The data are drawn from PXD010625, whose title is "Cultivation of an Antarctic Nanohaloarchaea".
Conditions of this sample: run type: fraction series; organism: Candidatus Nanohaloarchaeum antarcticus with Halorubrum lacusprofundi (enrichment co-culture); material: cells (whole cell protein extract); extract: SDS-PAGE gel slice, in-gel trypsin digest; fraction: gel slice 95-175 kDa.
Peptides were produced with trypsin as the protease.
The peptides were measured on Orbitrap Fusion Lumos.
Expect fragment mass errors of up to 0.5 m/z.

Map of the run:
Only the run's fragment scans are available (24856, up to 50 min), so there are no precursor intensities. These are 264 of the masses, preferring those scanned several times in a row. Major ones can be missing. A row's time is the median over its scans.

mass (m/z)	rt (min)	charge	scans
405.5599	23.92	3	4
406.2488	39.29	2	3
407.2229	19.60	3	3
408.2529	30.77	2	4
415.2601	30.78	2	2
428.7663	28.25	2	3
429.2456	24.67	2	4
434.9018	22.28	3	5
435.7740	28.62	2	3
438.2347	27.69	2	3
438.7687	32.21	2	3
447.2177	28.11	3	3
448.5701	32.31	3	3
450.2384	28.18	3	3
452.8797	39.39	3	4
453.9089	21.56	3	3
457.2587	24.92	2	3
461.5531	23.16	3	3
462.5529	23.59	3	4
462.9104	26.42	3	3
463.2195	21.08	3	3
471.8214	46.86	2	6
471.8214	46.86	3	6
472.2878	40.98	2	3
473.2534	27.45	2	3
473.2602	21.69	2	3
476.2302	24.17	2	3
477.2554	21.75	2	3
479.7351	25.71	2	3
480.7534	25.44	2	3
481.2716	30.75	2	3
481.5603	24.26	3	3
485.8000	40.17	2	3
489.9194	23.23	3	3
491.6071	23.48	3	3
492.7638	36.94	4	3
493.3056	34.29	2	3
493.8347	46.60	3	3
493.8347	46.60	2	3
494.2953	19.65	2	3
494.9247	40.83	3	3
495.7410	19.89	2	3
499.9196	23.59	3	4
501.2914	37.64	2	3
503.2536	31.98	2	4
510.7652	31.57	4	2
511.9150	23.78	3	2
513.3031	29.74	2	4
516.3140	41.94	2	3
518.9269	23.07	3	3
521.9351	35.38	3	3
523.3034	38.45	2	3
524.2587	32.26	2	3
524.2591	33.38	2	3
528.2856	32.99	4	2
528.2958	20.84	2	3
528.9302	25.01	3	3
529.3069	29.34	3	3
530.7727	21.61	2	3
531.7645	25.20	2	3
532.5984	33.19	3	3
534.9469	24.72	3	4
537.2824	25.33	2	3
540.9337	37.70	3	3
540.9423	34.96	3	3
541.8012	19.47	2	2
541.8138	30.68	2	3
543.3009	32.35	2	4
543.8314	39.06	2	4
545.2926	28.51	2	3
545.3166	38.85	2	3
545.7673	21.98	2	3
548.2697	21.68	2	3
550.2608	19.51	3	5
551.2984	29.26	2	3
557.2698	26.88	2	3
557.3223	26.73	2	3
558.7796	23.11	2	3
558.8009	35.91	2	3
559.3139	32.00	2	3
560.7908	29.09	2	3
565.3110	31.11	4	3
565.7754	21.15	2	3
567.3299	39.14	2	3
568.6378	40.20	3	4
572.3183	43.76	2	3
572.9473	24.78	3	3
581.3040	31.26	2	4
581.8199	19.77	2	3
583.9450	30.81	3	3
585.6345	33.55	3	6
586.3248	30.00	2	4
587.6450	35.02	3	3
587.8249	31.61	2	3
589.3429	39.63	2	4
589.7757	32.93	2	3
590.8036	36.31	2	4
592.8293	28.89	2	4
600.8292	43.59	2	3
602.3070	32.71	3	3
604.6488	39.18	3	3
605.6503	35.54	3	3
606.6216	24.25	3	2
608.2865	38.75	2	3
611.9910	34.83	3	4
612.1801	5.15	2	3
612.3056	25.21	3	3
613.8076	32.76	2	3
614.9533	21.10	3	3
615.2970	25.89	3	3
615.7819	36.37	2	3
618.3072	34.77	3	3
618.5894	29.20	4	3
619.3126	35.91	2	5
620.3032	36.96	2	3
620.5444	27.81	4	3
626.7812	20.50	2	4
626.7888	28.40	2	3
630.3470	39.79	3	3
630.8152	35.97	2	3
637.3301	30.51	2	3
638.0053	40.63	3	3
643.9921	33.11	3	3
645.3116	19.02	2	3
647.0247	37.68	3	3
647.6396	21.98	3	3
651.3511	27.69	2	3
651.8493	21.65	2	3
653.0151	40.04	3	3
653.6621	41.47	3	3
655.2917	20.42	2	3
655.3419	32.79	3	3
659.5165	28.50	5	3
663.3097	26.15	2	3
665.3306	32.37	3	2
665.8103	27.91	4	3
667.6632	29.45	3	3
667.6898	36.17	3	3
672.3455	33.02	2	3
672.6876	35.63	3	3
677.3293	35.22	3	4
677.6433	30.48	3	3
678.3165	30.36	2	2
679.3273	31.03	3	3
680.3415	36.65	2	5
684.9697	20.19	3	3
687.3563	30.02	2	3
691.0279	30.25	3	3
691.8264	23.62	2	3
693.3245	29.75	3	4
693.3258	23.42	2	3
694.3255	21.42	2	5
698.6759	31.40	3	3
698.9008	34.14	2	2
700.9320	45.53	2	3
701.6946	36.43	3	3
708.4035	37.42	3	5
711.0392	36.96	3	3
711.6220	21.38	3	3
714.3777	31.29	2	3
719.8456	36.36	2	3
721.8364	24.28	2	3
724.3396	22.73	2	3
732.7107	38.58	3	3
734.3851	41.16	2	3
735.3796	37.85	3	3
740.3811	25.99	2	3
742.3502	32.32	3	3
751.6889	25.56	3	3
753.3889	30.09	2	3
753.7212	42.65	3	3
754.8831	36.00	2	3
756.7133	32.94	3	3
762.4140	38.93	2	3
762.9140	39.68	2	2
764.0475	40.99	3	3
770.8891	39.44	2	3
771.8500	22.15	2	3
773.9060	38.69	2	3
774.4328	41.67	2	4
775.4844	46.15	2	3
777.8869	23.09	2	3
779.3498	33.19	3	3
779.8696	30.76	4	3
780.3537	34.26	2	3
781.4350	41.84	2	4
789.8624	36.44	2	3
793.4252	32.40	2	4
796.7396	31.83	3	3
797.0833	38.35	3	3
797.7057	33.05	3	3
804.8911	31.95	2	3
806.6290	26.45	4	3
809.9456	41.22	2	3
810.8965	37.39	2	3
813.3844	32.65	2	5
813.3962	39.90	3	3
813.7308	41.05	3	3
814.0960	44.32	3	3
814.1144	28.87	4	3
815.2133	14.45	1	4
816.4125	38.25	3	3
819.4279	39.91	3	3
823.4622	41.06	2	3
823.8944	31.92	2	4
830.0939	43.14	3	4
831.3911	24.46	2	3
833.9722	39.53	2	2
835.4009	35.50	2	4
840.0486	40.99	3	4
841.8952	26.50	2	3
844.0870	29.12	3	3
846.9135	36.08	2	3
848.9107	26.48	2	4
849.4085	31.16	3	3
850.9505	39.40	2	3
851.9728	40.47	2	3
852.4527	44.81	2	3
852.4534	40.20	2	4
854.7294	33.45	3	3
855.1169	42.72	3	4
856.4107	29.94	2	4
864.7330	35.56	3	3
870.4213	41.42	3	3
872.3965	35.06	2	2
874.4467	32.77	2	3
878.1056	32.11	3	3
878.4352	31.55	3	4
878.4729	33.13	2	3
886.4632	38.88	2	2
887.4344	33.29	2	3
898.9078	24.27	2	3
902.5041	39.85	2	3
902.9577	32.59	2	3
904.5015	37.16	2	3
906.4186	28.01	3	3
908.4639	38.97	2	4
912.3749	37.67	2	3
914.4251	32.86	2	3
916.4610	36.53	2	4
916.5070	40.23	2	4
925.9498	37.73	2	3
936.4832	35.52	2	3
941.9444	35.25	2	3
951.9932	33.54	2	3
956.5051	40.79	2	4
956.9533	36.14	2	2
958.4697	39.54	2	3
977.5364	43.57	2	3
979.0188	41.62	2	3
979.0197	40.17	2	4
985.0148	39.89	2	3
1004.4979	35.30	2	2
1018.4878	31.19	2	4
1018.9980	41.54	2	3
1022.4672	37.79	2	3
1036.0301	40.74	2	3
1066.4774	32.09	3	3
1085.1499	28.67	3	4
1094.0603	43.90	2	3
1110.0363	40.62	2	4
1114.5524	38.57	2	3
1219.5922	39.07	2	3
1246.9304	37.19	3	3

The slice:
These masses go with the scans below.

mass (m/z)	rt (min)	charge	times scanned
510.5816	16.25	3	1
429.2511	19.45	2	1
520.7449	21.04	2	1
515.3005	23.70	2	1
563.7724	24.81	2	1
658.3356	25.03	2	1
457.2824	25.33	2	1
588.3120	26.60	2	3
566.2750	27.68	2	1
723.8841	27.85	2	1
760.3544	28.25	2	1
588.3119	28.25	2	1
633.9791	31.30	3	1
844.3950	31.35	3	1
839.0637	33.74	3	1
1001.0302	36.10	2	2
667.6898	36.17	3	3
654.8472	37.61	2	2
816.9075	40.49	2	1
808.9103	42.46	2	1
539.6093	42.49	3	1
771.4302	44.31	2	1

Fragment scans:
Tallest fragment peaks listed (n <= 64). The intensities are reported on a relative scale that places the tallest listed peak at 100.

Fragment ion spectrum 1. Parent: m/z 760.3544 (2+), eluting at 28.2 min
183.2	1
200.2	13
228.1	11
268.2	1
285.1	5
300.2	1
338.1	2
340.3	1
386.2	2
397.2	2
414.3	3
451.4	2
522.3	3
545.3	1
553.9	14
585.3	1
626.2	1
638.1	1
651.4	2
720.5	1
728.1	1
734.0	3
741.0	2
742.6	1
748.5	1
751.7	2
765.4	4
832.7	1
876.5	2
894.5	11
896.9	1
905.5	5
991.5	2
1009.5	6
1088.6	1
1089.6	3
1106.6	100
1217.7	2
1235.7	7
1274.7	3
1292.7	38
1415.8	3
ID: NLGEPDENEALYR - confident, 99%
Peak identities: a_2 200.2, b_2 228.1, b_3-NH3 268.2, b_3 285.1, y_2 338.1, a_4 386.2, b_4-NH3 397.2, b_4 414.3, y_4 522.3, y_9^2+ 553.9, y_5 651.4, y_6 765.4, y_7-H2O 876.5, y_7 894.5, y_8-H2O 991.5, y_8 1009.5, y_9-NH3 1089.6, y_9 1106.6, y_10 1235.7, y_11-H2O 1274.7, y_11 1292.7

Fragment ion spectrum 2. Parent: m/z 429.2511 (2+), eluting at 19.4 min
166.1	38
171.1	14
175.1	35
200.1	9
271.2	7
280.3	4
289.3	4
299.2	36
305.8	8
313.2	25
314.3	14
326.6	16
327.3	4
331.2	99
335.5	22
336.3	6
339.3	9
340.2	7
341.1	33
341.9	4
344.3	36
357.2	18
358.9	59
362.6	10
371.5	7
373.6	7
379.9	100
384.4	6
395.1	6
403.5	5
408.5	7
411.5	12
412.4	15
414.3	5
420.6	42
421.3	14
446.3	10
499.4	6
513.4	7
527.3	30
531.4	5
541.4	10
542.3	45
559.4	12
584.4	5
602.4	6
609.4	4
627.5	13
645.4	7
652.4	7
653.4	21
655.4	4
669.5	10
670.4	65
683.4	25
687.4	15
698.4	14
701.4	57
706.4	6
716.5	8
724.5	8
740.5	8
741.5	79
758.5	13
ID: VAQIDRR - confident, 99%
Peak identities: b_2 171.1, y_1 175.1, a_3 271.2, y_4^2+ 280.3, b_3 299.2, y_2-H2O 313.2, y_2 331.2, y_5^2+ 344.3, y_6^2+ 379.9, b_4 412.4, p-H2O^2+ 420.6, y_3 446.3, b_5 527.3, y_4-H2O 541.4, y_4 559.4, a_6 655.4, b_6 683.4, y_5 687.4, y_6 758.5

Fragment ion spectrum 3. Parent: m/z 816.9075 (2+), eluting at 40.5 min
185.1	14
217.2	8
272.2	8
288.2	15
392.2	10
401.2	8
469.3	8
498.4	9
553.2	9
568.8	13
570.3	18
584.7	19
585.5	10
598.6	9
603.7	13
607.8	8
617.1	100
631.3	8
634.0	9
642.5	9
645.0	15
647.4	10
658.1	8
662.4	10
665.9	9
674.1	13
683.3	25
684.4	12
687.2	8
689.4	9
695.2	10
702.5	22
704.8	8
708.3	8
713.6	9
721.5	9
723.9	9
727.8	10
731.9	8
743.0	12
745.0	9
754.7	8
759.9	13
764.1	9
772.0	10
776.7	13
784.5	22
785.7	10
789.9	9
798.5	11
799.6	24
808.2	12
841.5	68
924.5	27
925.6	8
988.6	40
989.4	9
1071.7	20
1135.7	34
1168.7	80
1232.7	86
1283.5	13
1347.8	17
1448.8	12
ID: IATDPFM[Oxidation]GTLTFFR - confident, 99%
Peak identities: b_2 185.1, b_4 401.2, y_3 469.3, b_5 498.4, y_4 570.3, y_10^2+ 617.1, y_5 683.3, y_5 isotope 684.4, y_6 784.5, y_6 isotope 785.7, p-H2O^2+ 808.2, y_7 841.5, y_8 988.6, y_8 isotope 989.4, y_9 1135.7, y_10 1232.7, y_11 1347.8, y_12 1448.8

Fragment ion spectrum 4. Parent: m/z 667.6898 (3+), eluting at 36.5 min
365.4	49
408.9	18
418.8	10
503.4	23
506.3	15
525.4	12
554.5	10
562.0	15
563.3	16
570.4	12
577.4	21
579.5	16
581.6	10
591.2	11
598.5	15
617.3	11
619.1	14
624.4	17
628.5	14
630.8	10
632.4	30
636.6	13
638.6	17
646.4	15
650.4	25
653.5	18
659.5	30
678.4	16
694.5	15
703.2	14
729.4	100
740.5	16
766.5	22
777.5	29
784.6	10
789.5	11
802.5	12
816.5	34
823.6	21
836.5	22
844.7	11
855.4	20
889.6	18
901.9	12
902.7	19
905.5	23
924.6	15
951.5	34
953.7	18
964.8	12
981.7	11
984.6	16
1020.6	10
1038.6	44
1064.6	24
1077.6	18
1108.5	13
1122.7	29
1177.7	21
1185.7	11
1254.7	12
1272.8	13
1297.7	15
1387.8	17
ID: IGAIHSVVFGGFSPEALSGR - confident, 99%
Peak identities: y_7^2+ 365.4, y_8^2+ 408.9, y_5 503.4, b_6 579.5, y_6 632.4, b_7 678.4, y_7 729.4, b_8 777.5, y_8 816.5, b_9 924.6, b_10 981.7, y_10 1020.6, b_11 1038.6, y_11 1077.6, b_12 1185.7, b_13-H2O 1254.7, b_13 1272.8

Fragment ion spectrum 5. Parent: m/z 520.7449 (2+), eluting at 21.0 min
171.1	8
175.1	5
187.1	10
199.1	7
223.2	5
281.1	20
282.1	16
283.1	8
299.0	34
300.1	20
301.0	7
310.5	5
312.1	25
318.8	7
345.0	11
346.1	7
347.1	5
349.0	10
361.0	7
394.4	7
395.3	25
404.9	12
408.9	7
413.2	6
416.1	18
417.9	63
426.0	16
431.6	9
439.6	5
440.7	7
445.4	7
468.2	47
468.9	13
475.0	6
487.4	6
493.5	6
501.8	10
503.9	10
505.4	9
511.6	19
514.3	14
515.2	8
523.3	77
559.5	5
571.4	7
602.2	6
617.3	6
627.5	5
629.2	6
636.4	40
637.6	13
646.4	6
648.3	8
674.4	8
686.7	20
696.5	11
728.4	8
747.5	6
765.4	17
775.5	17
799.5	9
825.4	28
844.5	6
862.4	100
ID: not identified

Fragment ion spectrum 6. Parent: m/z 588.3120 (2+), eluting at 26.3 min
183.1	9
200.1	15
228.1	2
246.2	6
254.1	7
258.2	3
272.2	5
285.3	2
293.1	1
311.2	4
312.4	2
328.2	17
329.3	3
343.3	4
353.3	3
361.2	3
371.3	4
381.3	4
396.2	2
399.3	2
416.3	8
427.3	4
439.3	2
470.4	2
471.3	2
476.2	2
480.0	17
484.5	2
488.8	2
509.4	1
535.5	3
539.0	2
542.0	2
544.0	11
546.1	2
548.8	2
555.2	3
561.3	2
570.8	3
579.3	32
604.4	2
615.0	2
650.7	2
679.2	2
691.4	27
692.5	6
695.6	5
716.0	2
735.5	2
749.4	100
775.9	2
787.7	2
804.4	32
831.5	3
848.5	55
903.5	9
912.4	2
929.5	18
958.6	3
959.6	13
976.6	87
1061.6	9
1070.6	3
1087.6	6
ID: AQQVGIYSGPR - confident, 99%
Peak identities: b_2-NH3 183.1, b_2 200.1, y_2-H2O 254.1, y_2 272.2, b_3 328.2, y_3 329.3, y_4 416.3, b_4 427.3, y_9-H2O^2+ 480.0, y_10-H2O^2+ 544.0, y_5-H2O 561.3, y_7 749.4, y_8-NH3 831.5, y_8 848.5, y_9-H2O 958.6, y_9-NH3 959.6, y_9 976.6, y_10-NH3 1087.6

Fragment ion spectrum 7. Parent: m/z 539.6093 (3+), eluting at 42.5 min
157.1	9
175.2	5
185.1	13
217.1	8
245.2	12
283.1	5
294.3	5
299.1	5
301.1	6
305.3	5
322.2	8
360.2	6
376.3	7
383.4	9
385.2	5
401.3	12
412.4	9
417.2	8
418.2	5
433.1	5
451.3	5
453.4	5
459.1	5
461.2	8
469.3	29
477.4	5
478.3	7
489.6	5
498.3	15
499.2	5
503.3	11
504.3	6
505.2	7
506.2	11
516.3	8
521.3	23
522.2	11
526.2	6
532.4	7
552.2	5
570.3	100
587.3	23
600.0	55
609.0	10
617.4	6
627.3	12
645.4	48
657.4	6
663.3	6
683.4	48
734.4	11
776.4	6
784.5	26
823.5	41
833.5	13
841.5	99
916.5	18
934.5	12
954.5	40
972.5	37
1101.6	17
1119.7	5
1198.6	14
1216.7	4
Compared with scan 3, the neutral mass is about 15.99 Da lighter. The peaks in common include that scan's b_2, b_4, b_5, y_3, y_4, y_5, y_6 and y_7. Moved by the same mass, divided by the ion's charge: scan 3's y_8 to 972.5, y_9 to 1119.7, y_10 to 1216.7, y_10^2+ to 609.0.
ID: IATDPFMGTLTFFR - confident, 99%
Peak identities: y_1-H2O or a_2 157.1, y_1 175.2, b_2 185.1, y_2-NH3 305.3, y_2 322.2, b_4 401.3, y_7-H2O^2+ 412.4, b_8^2+ 417.2, y_3-H2O 451.3, y_3 469.3, b_5 498.3, b_5 isotope 499.2, y_4 570.3, y_10-H2O^2+ 600.0, y_10^2+ 609.0, a_6 617.4, b_6-H2O 627.3, b_6 645.4, y_11-H2O^2+ 657.4, y_5 683.4, b_7 776.4, y_6 784.5, b_8 833.5, y_7 841.5, b_9-H2O 916.5, b_9 934.5, y_8 972.5, y_9-H2O 1101.6, y_9 1119.7, y_10-H2O 1198.6, y_10 1216.7

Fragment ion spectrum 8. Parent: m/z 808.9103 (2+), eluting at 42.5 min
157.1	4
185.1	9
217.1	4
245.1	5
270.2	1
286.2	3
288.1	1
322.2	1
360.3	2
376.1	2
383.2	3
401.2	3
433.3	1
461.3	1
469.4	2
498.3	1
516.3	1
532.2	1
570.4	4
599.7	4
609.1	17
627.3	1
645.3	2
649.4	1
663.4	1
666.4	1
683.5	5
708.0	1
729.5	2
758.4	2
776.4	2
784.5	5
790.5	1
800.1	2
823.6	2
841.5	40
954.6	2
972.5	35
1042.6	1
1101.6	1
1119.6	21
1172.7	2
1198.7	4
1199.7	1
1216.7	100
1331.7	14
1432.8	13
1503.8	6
Same neutral mass as scan 7, in a different charge state and at about the same time. Recurring here: scan 7's y_4, y_5, y_6, y_7, y_8, y_9, y_10 and y_10^2+.
ID: IATDPFMGTLTFFR - confident, 99%
Peak identities: b_2 185.1, b_3 286.2, y_2 322.2, b_4-H2O 383.2, b_4 401.2, y_3 469.4, b_5 498.3, y_4 570.4, y_10^2+ 609.1, b_6-H2O 627.3, b_6 645.3, y_5 683.5, b_7-H2O 758.4, b_7 776.4, y_6 784.5, p-H2O^2+ 800.1, y_7 841.5, y_8-H2O 954.6, y_8 972.5, y_9-H2O 1101.6, y_9 1119.6, y_10-H2O 1198.7, y_10 1216.7, y_11 1331.7, y_12 1432.8, y_13 1503.8

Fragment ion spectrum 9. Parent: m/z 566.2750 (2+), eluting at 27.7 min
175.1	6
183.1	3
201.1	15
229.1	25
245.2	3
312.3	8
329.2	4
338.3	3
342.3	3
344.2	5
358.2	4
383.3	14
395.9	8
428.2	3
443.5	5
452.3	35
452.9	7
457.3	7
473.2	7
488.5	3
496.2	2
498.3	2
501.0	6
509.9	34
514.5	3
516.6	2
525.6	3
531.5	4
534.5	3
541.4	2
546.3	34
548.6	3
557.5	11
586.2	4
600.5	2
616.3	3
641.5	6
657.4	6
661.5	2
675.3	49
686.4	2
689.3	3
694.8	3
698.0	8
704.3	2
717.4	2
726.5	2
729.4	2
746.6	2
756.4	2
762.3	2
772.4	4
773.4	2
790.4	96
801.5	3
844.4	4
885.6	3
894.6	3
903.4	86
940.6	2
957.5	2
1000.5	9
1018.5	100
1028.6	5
ID: IDLDEYAHR - confident, 99%
Peak identities: y_1 175.1, a_2 201.1, b_2 229.1, y_2 312.3, b_3 342.3, y_3 383.3, y_7^2+ 452.3, b_4 457.3, y_8^2+ 509.9, y_4 546.3, p-H2O^2+ 557.5, b_5 586.2, y_5-H2O 657.4, y_5 675.3, y_6-H2O 772.4, y_6 790.4, y_7-H2O 885.6, y_7 903.4, b_8 957.5, y_8-H2O 1000.5, y_8 1018.5

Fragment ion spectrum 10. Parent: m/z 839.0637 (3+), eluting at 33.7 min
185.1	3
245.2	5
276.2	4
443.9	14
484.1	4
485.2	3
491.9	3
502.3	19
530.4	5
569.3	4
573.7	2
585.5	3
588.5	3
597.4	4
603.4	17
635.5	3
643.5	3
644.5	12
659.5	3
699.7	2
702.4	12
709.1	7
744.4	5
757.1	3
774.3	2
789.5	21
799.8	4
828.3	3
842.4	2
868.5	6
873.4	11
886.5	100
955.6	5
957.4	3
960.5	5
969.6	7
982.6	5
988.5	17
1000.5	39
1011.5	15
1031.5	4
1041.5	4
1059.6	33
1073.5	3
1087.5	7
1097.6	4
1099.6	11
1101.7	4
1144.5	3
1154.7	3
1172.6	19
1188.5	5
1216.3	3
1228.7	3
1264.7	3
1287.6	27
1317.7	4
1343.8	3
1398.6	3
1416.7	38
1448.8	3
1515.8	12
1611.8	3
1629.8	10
ID: VTMQHFEDALDEVNPSVTPETR - confident, 99%
Peak identities: y_2 276.2, y_8^2+ 443.9, y_4 502.3, b_9^2+ 530.4, a_5 569.3, b_5 597.4, y_5 603.4, b_11^2+ 644.5, y_6 702.4, b_12^2+ 709.1, b_6 744.4, y_7 789.5, y_8-H2O 868.5, b_7 873.4, y_8 886.5, y_9-H2O 982.6, b_8 988.5, y_9 1000.5, a_9 1031.5, b_9-H2O 1041.5, b_9 1059.6, y_10 1099.6, a_10 1144.5, b_10-H2O 1154.7, b_10 1172.6, y_11 1228.7, b_11 1287.6, y_12 1343.8, b_12-H2O 1398.6, b_12 1416.7, b_13 1515.8, b_14-H2O 1611.8, b_14 1629.8

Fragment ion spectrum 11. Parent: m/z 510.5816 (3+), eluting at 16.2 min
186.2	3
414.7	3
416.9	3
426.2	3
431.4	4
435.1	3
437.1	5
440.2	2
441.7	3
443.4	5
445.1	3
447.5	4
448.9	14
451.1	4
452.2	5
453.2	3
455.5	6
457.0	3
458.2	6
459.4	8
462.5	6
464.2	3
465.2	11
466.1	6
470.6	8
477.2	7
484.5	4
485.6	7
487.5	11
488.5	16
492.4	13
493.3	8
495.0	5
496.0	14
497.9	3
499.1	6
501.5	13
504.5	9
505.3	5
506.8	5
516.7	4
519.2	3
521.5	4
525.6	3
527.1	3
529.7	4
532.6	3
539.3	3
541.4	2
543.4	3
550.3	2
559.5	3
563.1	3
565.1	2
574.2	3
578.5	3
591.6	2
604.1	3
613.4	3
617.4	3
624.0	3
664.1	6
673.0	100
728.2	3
ID: GKPERDDDEGKQR - tentative, 60%
Peak identities: b_2 186.2, y_3 431.4, y_4 488.5, y_5 617.4, y_11^2+ 673.0

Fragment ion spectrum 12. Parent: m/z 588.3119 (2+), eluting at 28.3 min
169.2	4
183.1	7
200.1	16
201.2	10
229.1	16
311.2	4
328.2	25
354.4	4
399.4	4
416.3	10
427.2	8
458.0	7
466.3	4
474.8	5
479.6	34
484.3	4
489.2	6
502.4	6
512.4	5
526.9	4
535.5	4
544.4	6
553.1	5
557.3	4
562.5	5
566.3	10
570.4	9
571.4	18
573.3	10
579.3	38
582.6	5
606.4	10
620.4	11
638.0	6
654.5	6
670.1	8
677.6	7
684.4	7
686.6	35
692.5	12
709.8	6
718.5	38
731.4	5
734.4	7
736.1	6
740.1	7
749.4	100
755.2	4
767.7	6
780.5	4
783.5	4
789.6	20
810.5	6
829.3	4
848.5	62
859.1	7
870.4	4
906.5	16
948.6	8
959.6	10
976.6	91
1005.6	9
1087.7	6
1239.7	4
Same precursor as scan 6, but 2 min later. Shared peaks include scan 6's b_2, b_3, b_4, y_4, y_7, y_8 and y_9.
ID: AQQVGIYSGPR - confident, 99%
Peak identities: b_2-NH3 183.1, b_2 200.1, b_3 328.2, y_4 416.3, b_4 427.2, b_5-H2O 466.3, b_5 484.3, y_6 692.5, y_7-H2O 731.4, y_7 749.4, y_8 848.5, y_9-NH3 959.6, y_9 976.6, y_10-NH3 1087.7

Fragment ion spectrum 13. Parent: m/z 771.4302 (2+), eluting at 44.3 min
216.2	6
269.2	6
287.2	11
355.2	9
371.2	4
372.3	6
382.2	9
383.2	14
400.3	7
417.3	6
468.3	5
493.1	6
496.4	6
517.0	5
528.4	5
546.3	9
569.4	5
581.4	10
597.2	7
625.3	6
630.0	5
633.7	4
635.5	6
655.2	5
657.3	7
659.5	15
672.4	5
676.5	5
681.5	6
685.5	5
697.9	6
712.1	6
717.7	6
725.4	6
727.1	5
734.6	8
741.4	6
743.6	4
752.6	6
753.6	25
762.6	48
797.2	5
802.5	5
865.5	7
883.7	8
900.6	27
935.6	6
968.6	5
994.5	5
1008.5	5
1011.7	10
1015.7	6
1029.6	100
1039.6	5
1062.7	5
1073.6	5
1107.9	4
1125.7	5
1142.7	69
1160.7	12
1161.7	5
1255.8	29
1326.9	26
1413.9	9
ID: QSALIEQLIEELR - confident, 99%
Peak identities: b_2 216.2, b_3-H2O 269.2, b_3 287.2, a_4 372.3, b_4-H2O 382.2, b_4-NH3 383.2, y_3 417.3, b_5-NH3 496.4, y_4-H2O 528.4, y_4 546.3, b_6-NH3 625.3, y_5 659.5, b_7-NH3 753.6, p-H2O^2+ 762.6, b_8-H2O 865.5, y_7 900.6, a_9 968.6, y_8-H2O 1011.7, y_8 1029.6, y_9 1142.7, y_10 1255.8, y_11 1326.9, y_12 1413.9

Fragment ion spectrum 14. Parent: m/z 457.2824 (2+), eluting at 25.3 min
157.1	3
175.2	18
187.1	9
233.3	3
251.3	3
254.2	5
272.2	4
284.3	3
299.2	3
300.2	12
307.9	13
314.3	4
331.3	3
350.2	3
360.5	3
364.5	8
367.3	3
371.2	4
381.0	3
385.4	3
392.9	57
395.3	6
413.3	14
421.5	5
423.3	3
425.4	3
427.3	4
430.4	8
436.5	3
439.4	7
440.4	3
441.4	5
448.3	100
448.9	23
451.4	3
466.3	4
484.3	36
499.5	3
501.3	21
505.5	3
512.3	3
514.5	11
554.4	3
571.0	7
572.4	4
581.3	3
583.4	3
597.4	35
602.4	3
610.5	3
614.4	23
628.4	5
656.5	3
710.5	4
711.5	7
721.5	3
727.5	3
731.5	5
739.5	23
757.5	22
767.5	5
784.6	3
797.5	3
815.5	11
ID: EGILAVRR - confident, 98%
Peak identities: y_1-H2O 157.1, y_1 175.2, b_2 187.1, a_3 272.2, b_3 300.2, y_5^2+ 307.9, y_2 331.3, y_7^2+ 392.9, b_4-H2O 395.3, b_4 413.3, y_3 430.4, p-H2O^2+ 448.3, b_5-H2O 466.3, b_5 484.3, y_4 501.3, b_6 583.4, y_5-NH3 597.4, y_5 614.4, y_6-NH3 710.5, a_7 711.5, b_7-H2O 721.5, y_6 727.5, b_7 739.5, y_7 784.6

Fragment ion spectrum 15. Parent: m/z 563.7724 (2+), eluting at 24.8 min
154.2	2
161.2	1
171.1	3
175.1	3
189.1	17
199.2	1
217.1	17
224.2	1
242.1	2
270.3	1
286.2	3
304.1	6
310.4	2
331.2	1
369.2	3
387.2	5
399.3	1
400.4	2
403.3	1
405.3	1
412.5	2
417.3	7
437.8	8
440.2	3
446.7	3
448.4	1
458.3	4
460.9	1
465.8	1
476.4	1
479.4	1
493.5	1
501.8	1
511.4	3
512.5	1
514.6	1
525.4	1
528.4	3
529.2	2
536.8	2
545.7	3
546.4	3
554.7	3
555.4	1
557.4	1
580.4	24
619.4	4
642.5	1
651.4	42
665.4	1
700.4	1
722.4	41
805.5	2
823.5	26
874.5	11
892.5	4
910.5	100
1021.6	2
ID: SESTAAYIER - confident, 99%
Peak identities: y_1 175.1, a_2 189.1, b_2 217.1, b_4-H2O 387.2, y_3 417.3, b_5-H2O 458.3, y_9-H2O^2+ 511.4, p-H2O^2+ 554.7, y_4 580.4, y_5 651.4, y_6 722.4, y_7 or b_8 823.5, y_8-H2O 892.5, y_8 910.5, y_9-H2O 1021.6

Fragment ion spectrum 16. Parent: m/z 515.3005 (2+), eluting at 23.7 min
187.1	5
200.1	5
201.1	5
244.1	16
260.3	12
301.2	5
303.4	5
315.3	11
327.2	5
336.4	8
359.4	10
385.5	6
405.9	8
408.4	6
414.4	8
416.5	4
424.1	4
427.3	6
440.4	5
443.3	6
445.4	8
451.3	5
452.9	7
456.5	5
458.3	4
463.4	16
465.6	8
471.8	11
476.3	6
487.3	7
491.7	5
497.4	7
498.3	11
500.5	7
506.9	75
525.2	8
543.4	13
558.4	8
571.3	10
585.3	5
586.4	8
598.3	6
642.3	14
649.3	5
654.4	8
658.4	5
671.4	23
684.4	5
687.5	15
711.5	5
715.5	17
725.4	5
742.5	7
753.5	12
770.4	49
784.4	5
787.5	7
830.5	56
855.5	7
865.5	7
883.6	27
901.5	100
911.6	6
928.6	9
ID: KADEVQVLK - confident, 99%
Peak identities: b_2 200.1, y_4^2+ 244.1, y_2 260.3, b_3 315.3, y_3 359.4, b_4-NH3 427.3, y_8^2+ 451.3, b_5 543.4, y_5 586.4, b_6-NH3 654.4, b_6 671.4, y_6 715.5, a_7 742.5, b_7-NH3 753.5, b_7 770.4, y_7 830.5, a_8 855.5, b_8-H2O 865.5, b_8 883.6, y_8 901.5

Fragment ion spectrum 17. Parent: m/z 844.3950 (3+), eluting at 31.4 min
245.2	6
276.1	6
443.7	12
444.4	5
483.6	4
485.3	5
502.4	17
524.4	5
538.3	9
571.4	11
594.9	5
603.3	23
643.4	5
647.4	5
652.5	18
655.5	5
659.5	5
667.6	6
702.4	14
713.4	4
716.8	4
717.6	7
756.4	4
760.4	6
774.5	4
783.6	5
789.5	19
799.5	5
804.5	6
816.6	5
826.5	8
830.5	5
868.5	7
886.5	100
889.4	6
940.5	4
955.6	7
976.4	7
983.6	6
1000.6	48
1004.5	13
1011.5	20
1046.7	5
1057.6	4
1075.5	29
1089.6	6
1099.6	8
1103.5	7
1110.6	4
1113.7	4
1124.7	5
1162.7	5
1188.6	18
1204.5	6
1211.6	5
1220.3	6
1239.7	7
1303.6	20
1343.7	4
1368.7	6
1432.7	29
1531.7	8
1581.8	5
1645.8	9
Against scan 10, this peptide measures about 15.99 Da heavier. Shared peaks include scan 10's y_5, y_6, y_7, y_8, y_8^2+, y_9, y_10 and y_12. Moved by the same mass, divided by the ion's charge: scan 10's b_6 to 760.4, b_7 to 889.4, b_8 to 1004.5, b_9 to 1075.5, b_9^2+ to 538.3.
ID: VTM[Oxidation]QHFEDALDEVNPSVTPETR - confident, 99%
Peak identities: y_2 276.1, y_8^2+ 443.7, y_4-NH3 485.3, y_4 502.4, b_9^2+ 538.3, b_10^2+ 594.9, y_5 603.3, b_11-H2O^2+ 643.4, b_11^2+ 652.5, y_6 702.4, b_6 760.4, y_7 789.5, y_8-H2O 868.5, y_8 886.5, b_7 889.4, a_8 976.4, y_9-NH3 983.6, y_9 1000.6, b_8 1004.5, b_9 1075.5, y_10 1099.6, b_10 1188.6, b_11 1303.6, y_12 1343.7, b_12 1432.7, b_13 1531.7, b_14 1645.8

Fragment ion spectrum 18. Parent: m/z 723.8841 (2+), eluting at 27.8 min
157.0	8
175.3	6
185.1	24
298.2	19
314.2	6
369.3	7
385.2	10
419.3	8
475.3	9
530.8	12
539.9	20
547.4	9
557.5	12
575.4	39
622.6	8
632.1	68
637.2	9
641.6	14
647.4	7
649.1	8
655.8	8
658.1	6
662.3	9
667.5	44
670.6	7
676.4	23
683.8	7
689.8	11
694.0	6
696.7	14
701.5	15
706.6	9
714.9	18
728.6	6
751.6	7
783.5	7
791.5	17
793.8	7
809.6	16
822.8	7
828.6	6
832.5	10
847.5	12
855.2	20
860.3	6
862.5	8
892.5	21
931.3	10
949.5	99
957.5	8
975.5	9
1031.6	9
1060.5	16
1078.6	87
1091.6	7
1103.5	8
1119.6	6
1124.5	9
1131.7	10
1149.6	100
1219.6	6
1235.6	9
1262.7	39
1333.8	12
ID: IALAEGTDEKMIR - confident, 99%
Peak identities: y_1 175.3, b_2 185.1, b_3 298.2, b_4 369.3, y_3 419.3, y_8^2+ 475.3, y_9-H2O^2+ 530.8, y_9^2+ 539.9, y_4 547.4, y_10^2+ 575.4, y_11^2+ 632.1, y_12^2+ 667.5, y_5 676.4, p-H2O^2+ 714.9, y_6 791.5, y_7 892.5, y_8 949.5, y_9-H2O 1060.5, y_9 1078.6, y_10-H2O or a_11 1131.7, y_10 1149.6, y_11 1262.7, y_12 1333.8

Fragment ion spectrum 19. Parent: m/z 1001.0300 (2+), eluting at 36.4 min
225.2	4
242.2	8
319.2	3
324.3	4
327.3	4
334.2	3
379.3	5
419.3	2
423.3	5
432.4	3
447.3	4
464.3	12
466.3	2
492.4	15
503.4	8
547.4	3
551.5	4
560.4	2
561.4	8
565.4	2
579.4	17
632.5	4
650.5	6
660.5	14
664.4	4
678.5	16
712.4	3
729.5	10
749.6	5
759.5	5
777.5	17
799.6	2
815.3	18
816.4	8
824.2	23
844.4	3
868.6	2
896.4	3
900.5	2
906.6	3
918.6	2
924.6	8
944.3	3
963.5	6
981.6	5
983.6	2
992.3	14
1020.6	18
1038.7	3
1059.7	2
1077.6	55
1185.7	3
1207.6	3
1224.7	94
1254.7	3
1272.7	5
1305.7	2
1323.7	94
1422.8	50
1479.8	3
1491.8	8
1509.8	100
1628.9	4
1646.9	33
The same neutral mass as scan 4, at another charge and at about the same time. Shared peaks include that scan's b_11, b_12, b_13, y_5, y_6, y_7, y_10 and y_11.
ID: IGAIHSVVFGGFSPEALSGR - confident, 99%
Peak identities: b_3-NH3 225.2, b_3 242.2, y_3 319.2, a_4 327.3, y_4 432.4, a_5 464.3, b_5 492.4, y_5 503.4, a_6 551.5, b_6-H2O 561.4, b_6 579.4, y_6 632.5, a_7 650.5, b_7-H2O 660.5, b_7 678.5, y_7-NH3 712.4, y_7 729.5, a_8 749.6, b_8-H2O 759.5, b_8 777.5, y_16-H2O^2+ 815.3, y_16^2+ 824.2, b_9-H2O 906.6, b_9 924.6, y_9 963.5, b_10 981.6, p-H2O^2+ 992.3, y_10 1020.6, b_11 1038.7, y_11-H2O 1059.7, y_11 1077.6, b_12 1185.7, y_12-NH3 1207.6, y_12 1224.7, b_13-H2O 1254.7, b_13 1272.7, y_13-H2O 1305.7, y_13 1323.7, y_14 1422.8, y_15-H2O 1491.8, y_15 1509.8, y_16-H2O 1628.9, y_16 1646.9

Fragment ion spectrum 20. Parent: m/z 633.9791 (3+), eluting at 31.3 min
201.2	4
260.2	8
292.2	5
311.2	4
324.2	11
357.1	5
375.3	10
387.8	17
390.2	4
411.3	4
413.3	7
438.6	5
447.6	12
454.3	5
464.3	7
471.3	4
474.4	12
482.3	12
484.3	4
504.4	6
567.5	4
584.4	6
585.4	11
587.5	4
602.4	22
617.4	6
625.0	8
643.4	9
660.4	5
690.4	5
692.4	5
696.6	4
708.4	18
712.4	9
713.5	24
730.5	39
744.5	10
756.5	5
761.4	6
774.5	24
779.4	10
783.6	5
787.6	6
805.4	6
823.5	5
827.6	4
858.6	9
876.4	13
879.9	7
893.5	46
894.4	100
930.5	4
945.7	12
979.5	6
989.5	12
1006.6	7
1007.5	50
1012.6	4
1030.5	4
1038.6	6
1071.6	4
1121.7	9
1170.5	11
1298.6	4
ID: WHSAPEADLYQQVDLK - fairly confident, 95%; alternatively HWSAPEADLYQQVDLK - doubtful, 5%
Peak identities (first sequence): y_2 260.2, b_2 324.2, y_3 375.3, b_7^2+ 390.2, b_3 411.3, b_8^2+ 447.6, a_4 454.3, b_4-H2O 464.3, y_4 474.4, b_4 482.3, y_5-H2O 584.4, y_5-NH3 585.4, y_5 602.4, b_6-H2O 690.4, b_6 708.4, y_6-H2O 712.4, y_6-NH3 713.5, y_6 730.5, b_7-H2O 761.4, b_7 779.4, b_8-H2O or y_7-NH3 876.4, y_7 893.5, b_8 894.4, b_9-H2O 989.5, y_8 1006.6, b_9 1007.5, y_9 1121.7, b_10 1170.5, b_11 1298.6

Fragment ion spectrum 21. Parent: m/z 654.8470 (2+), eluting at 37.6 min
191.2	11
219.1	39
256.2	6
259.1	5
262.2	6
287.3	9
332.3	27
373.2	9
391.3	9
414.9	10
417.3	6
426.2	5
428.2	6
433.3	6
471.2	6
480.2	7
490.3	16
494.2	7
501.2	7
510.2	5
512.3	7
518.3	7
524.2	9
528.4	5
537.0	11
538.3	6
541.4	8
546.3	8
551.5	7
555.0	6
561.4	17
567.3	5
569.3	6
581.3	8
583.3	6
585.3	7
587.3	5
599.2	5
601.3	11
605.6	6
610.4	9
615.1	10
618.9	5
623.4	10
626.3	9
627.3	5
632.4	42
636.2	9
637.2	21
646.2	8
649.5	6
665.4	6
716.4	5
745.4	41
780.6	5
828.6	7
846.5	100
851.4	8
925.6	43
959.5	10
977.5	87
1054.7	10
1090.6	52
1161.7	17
ID: FALMTLAAVEDK - confident, 99%
Peak identities: a_2 191.2, b_2 219.1, y_2 262.2, b_3 332.3, y_3-H2O or y_7^2+ 373.2, y_3 391.3, y_8-H2O^2+ 414.9, y_4 490.3, y_10-H2O^2+ 537.0, b_5-H2O 546.3, y_5 561.4, y_6 632.4, a_6 649.5, y_7 745.4, y_8-H2O 828.6, y_8 846.5, y_9-H2O 959.5, y_9 977.5, y_10 1090.6, y_11 1161.7

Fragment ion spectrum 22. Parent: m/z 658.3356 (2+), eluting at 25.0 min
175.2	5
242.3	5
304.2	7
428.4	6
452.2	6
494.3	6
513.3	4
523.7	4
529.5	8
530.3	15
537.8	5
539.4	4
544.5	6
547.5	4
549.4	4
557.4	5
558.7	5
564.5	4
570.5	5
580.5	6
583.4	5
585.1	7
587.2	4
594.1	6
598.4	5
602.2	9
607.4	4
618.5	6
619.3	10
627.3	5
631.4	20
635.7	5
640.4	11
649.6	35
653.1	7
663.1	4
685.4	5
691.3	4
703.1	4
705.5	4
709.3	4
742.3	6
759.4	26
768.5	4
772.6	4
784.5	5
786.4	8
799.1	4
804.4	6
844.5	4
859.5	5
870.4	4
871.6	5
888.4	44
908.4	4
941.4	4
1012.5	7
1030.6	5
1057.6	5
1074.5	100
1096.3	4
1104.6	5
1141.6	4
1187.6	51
ID: KLWEQTPEER - confident, 99%
Peak identities: y_1 175.2, b_2 242.3, y_2 304.2, b_3 428.4, y_4-NH3 513.3, a_4 or y_8-NH3^2+ 529.5, y_4 530.3, y_8^2+ 537.8, b_4-H2O 539.4, b_4 557.4, y_5 631.4, p-H2O^2+ 649.6, b_5 685.4, y_6-NH3 742.3, y_6 759.4, b_6-H2O 768.5, b_6 786.4, y_7-H2O 870.4, y_7 888.4, b_8 1012.5, y_8 1074.5, b_9 1141.6, y_9 1187.6

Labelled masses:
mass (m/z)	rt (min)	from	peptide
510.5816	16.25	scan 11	GKPERDDDEGKQR (uncertain)
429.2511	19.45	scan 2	VAQIDRR
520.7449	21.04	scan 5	unknown
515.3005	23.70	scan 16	KADEVQVLK
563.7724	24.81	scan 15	SESTAAYIER
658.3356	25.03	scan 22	KLWEQTPEER
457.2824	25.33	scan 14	EGILAVRR
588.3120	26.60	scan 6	AQQVGIYSGPR
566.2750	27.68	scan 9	IDLDEYAHR
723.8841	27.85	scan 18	IALAEGTDEKMIR
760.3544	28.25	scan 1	NLGEPDENEALYR
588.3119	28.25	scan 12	AQQVGIYSGPR
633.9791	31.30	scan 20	WHSAPEADLYQQVDLK
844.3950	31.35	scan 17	VTM[Oxidation]QHFEDALDEVNPSVTPETR
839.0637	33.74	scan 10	VTMQHFEDALDEVNPSVTPETR
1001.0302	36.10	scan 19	IGAIHSVVFGGFSPEALSGR
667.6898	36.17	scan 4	IGAIHSVVFGGFSPEALSGR
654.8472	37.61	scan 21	FALMTLAAVEDK
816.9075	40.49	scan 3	IATDPFM[Oxidation]GTLTFFR
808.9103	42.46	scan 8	IATDPFMGTLTFFR
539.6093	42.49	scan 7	IATDPFMGTLTFFR
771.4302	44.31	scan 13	QSALIEQLIEELR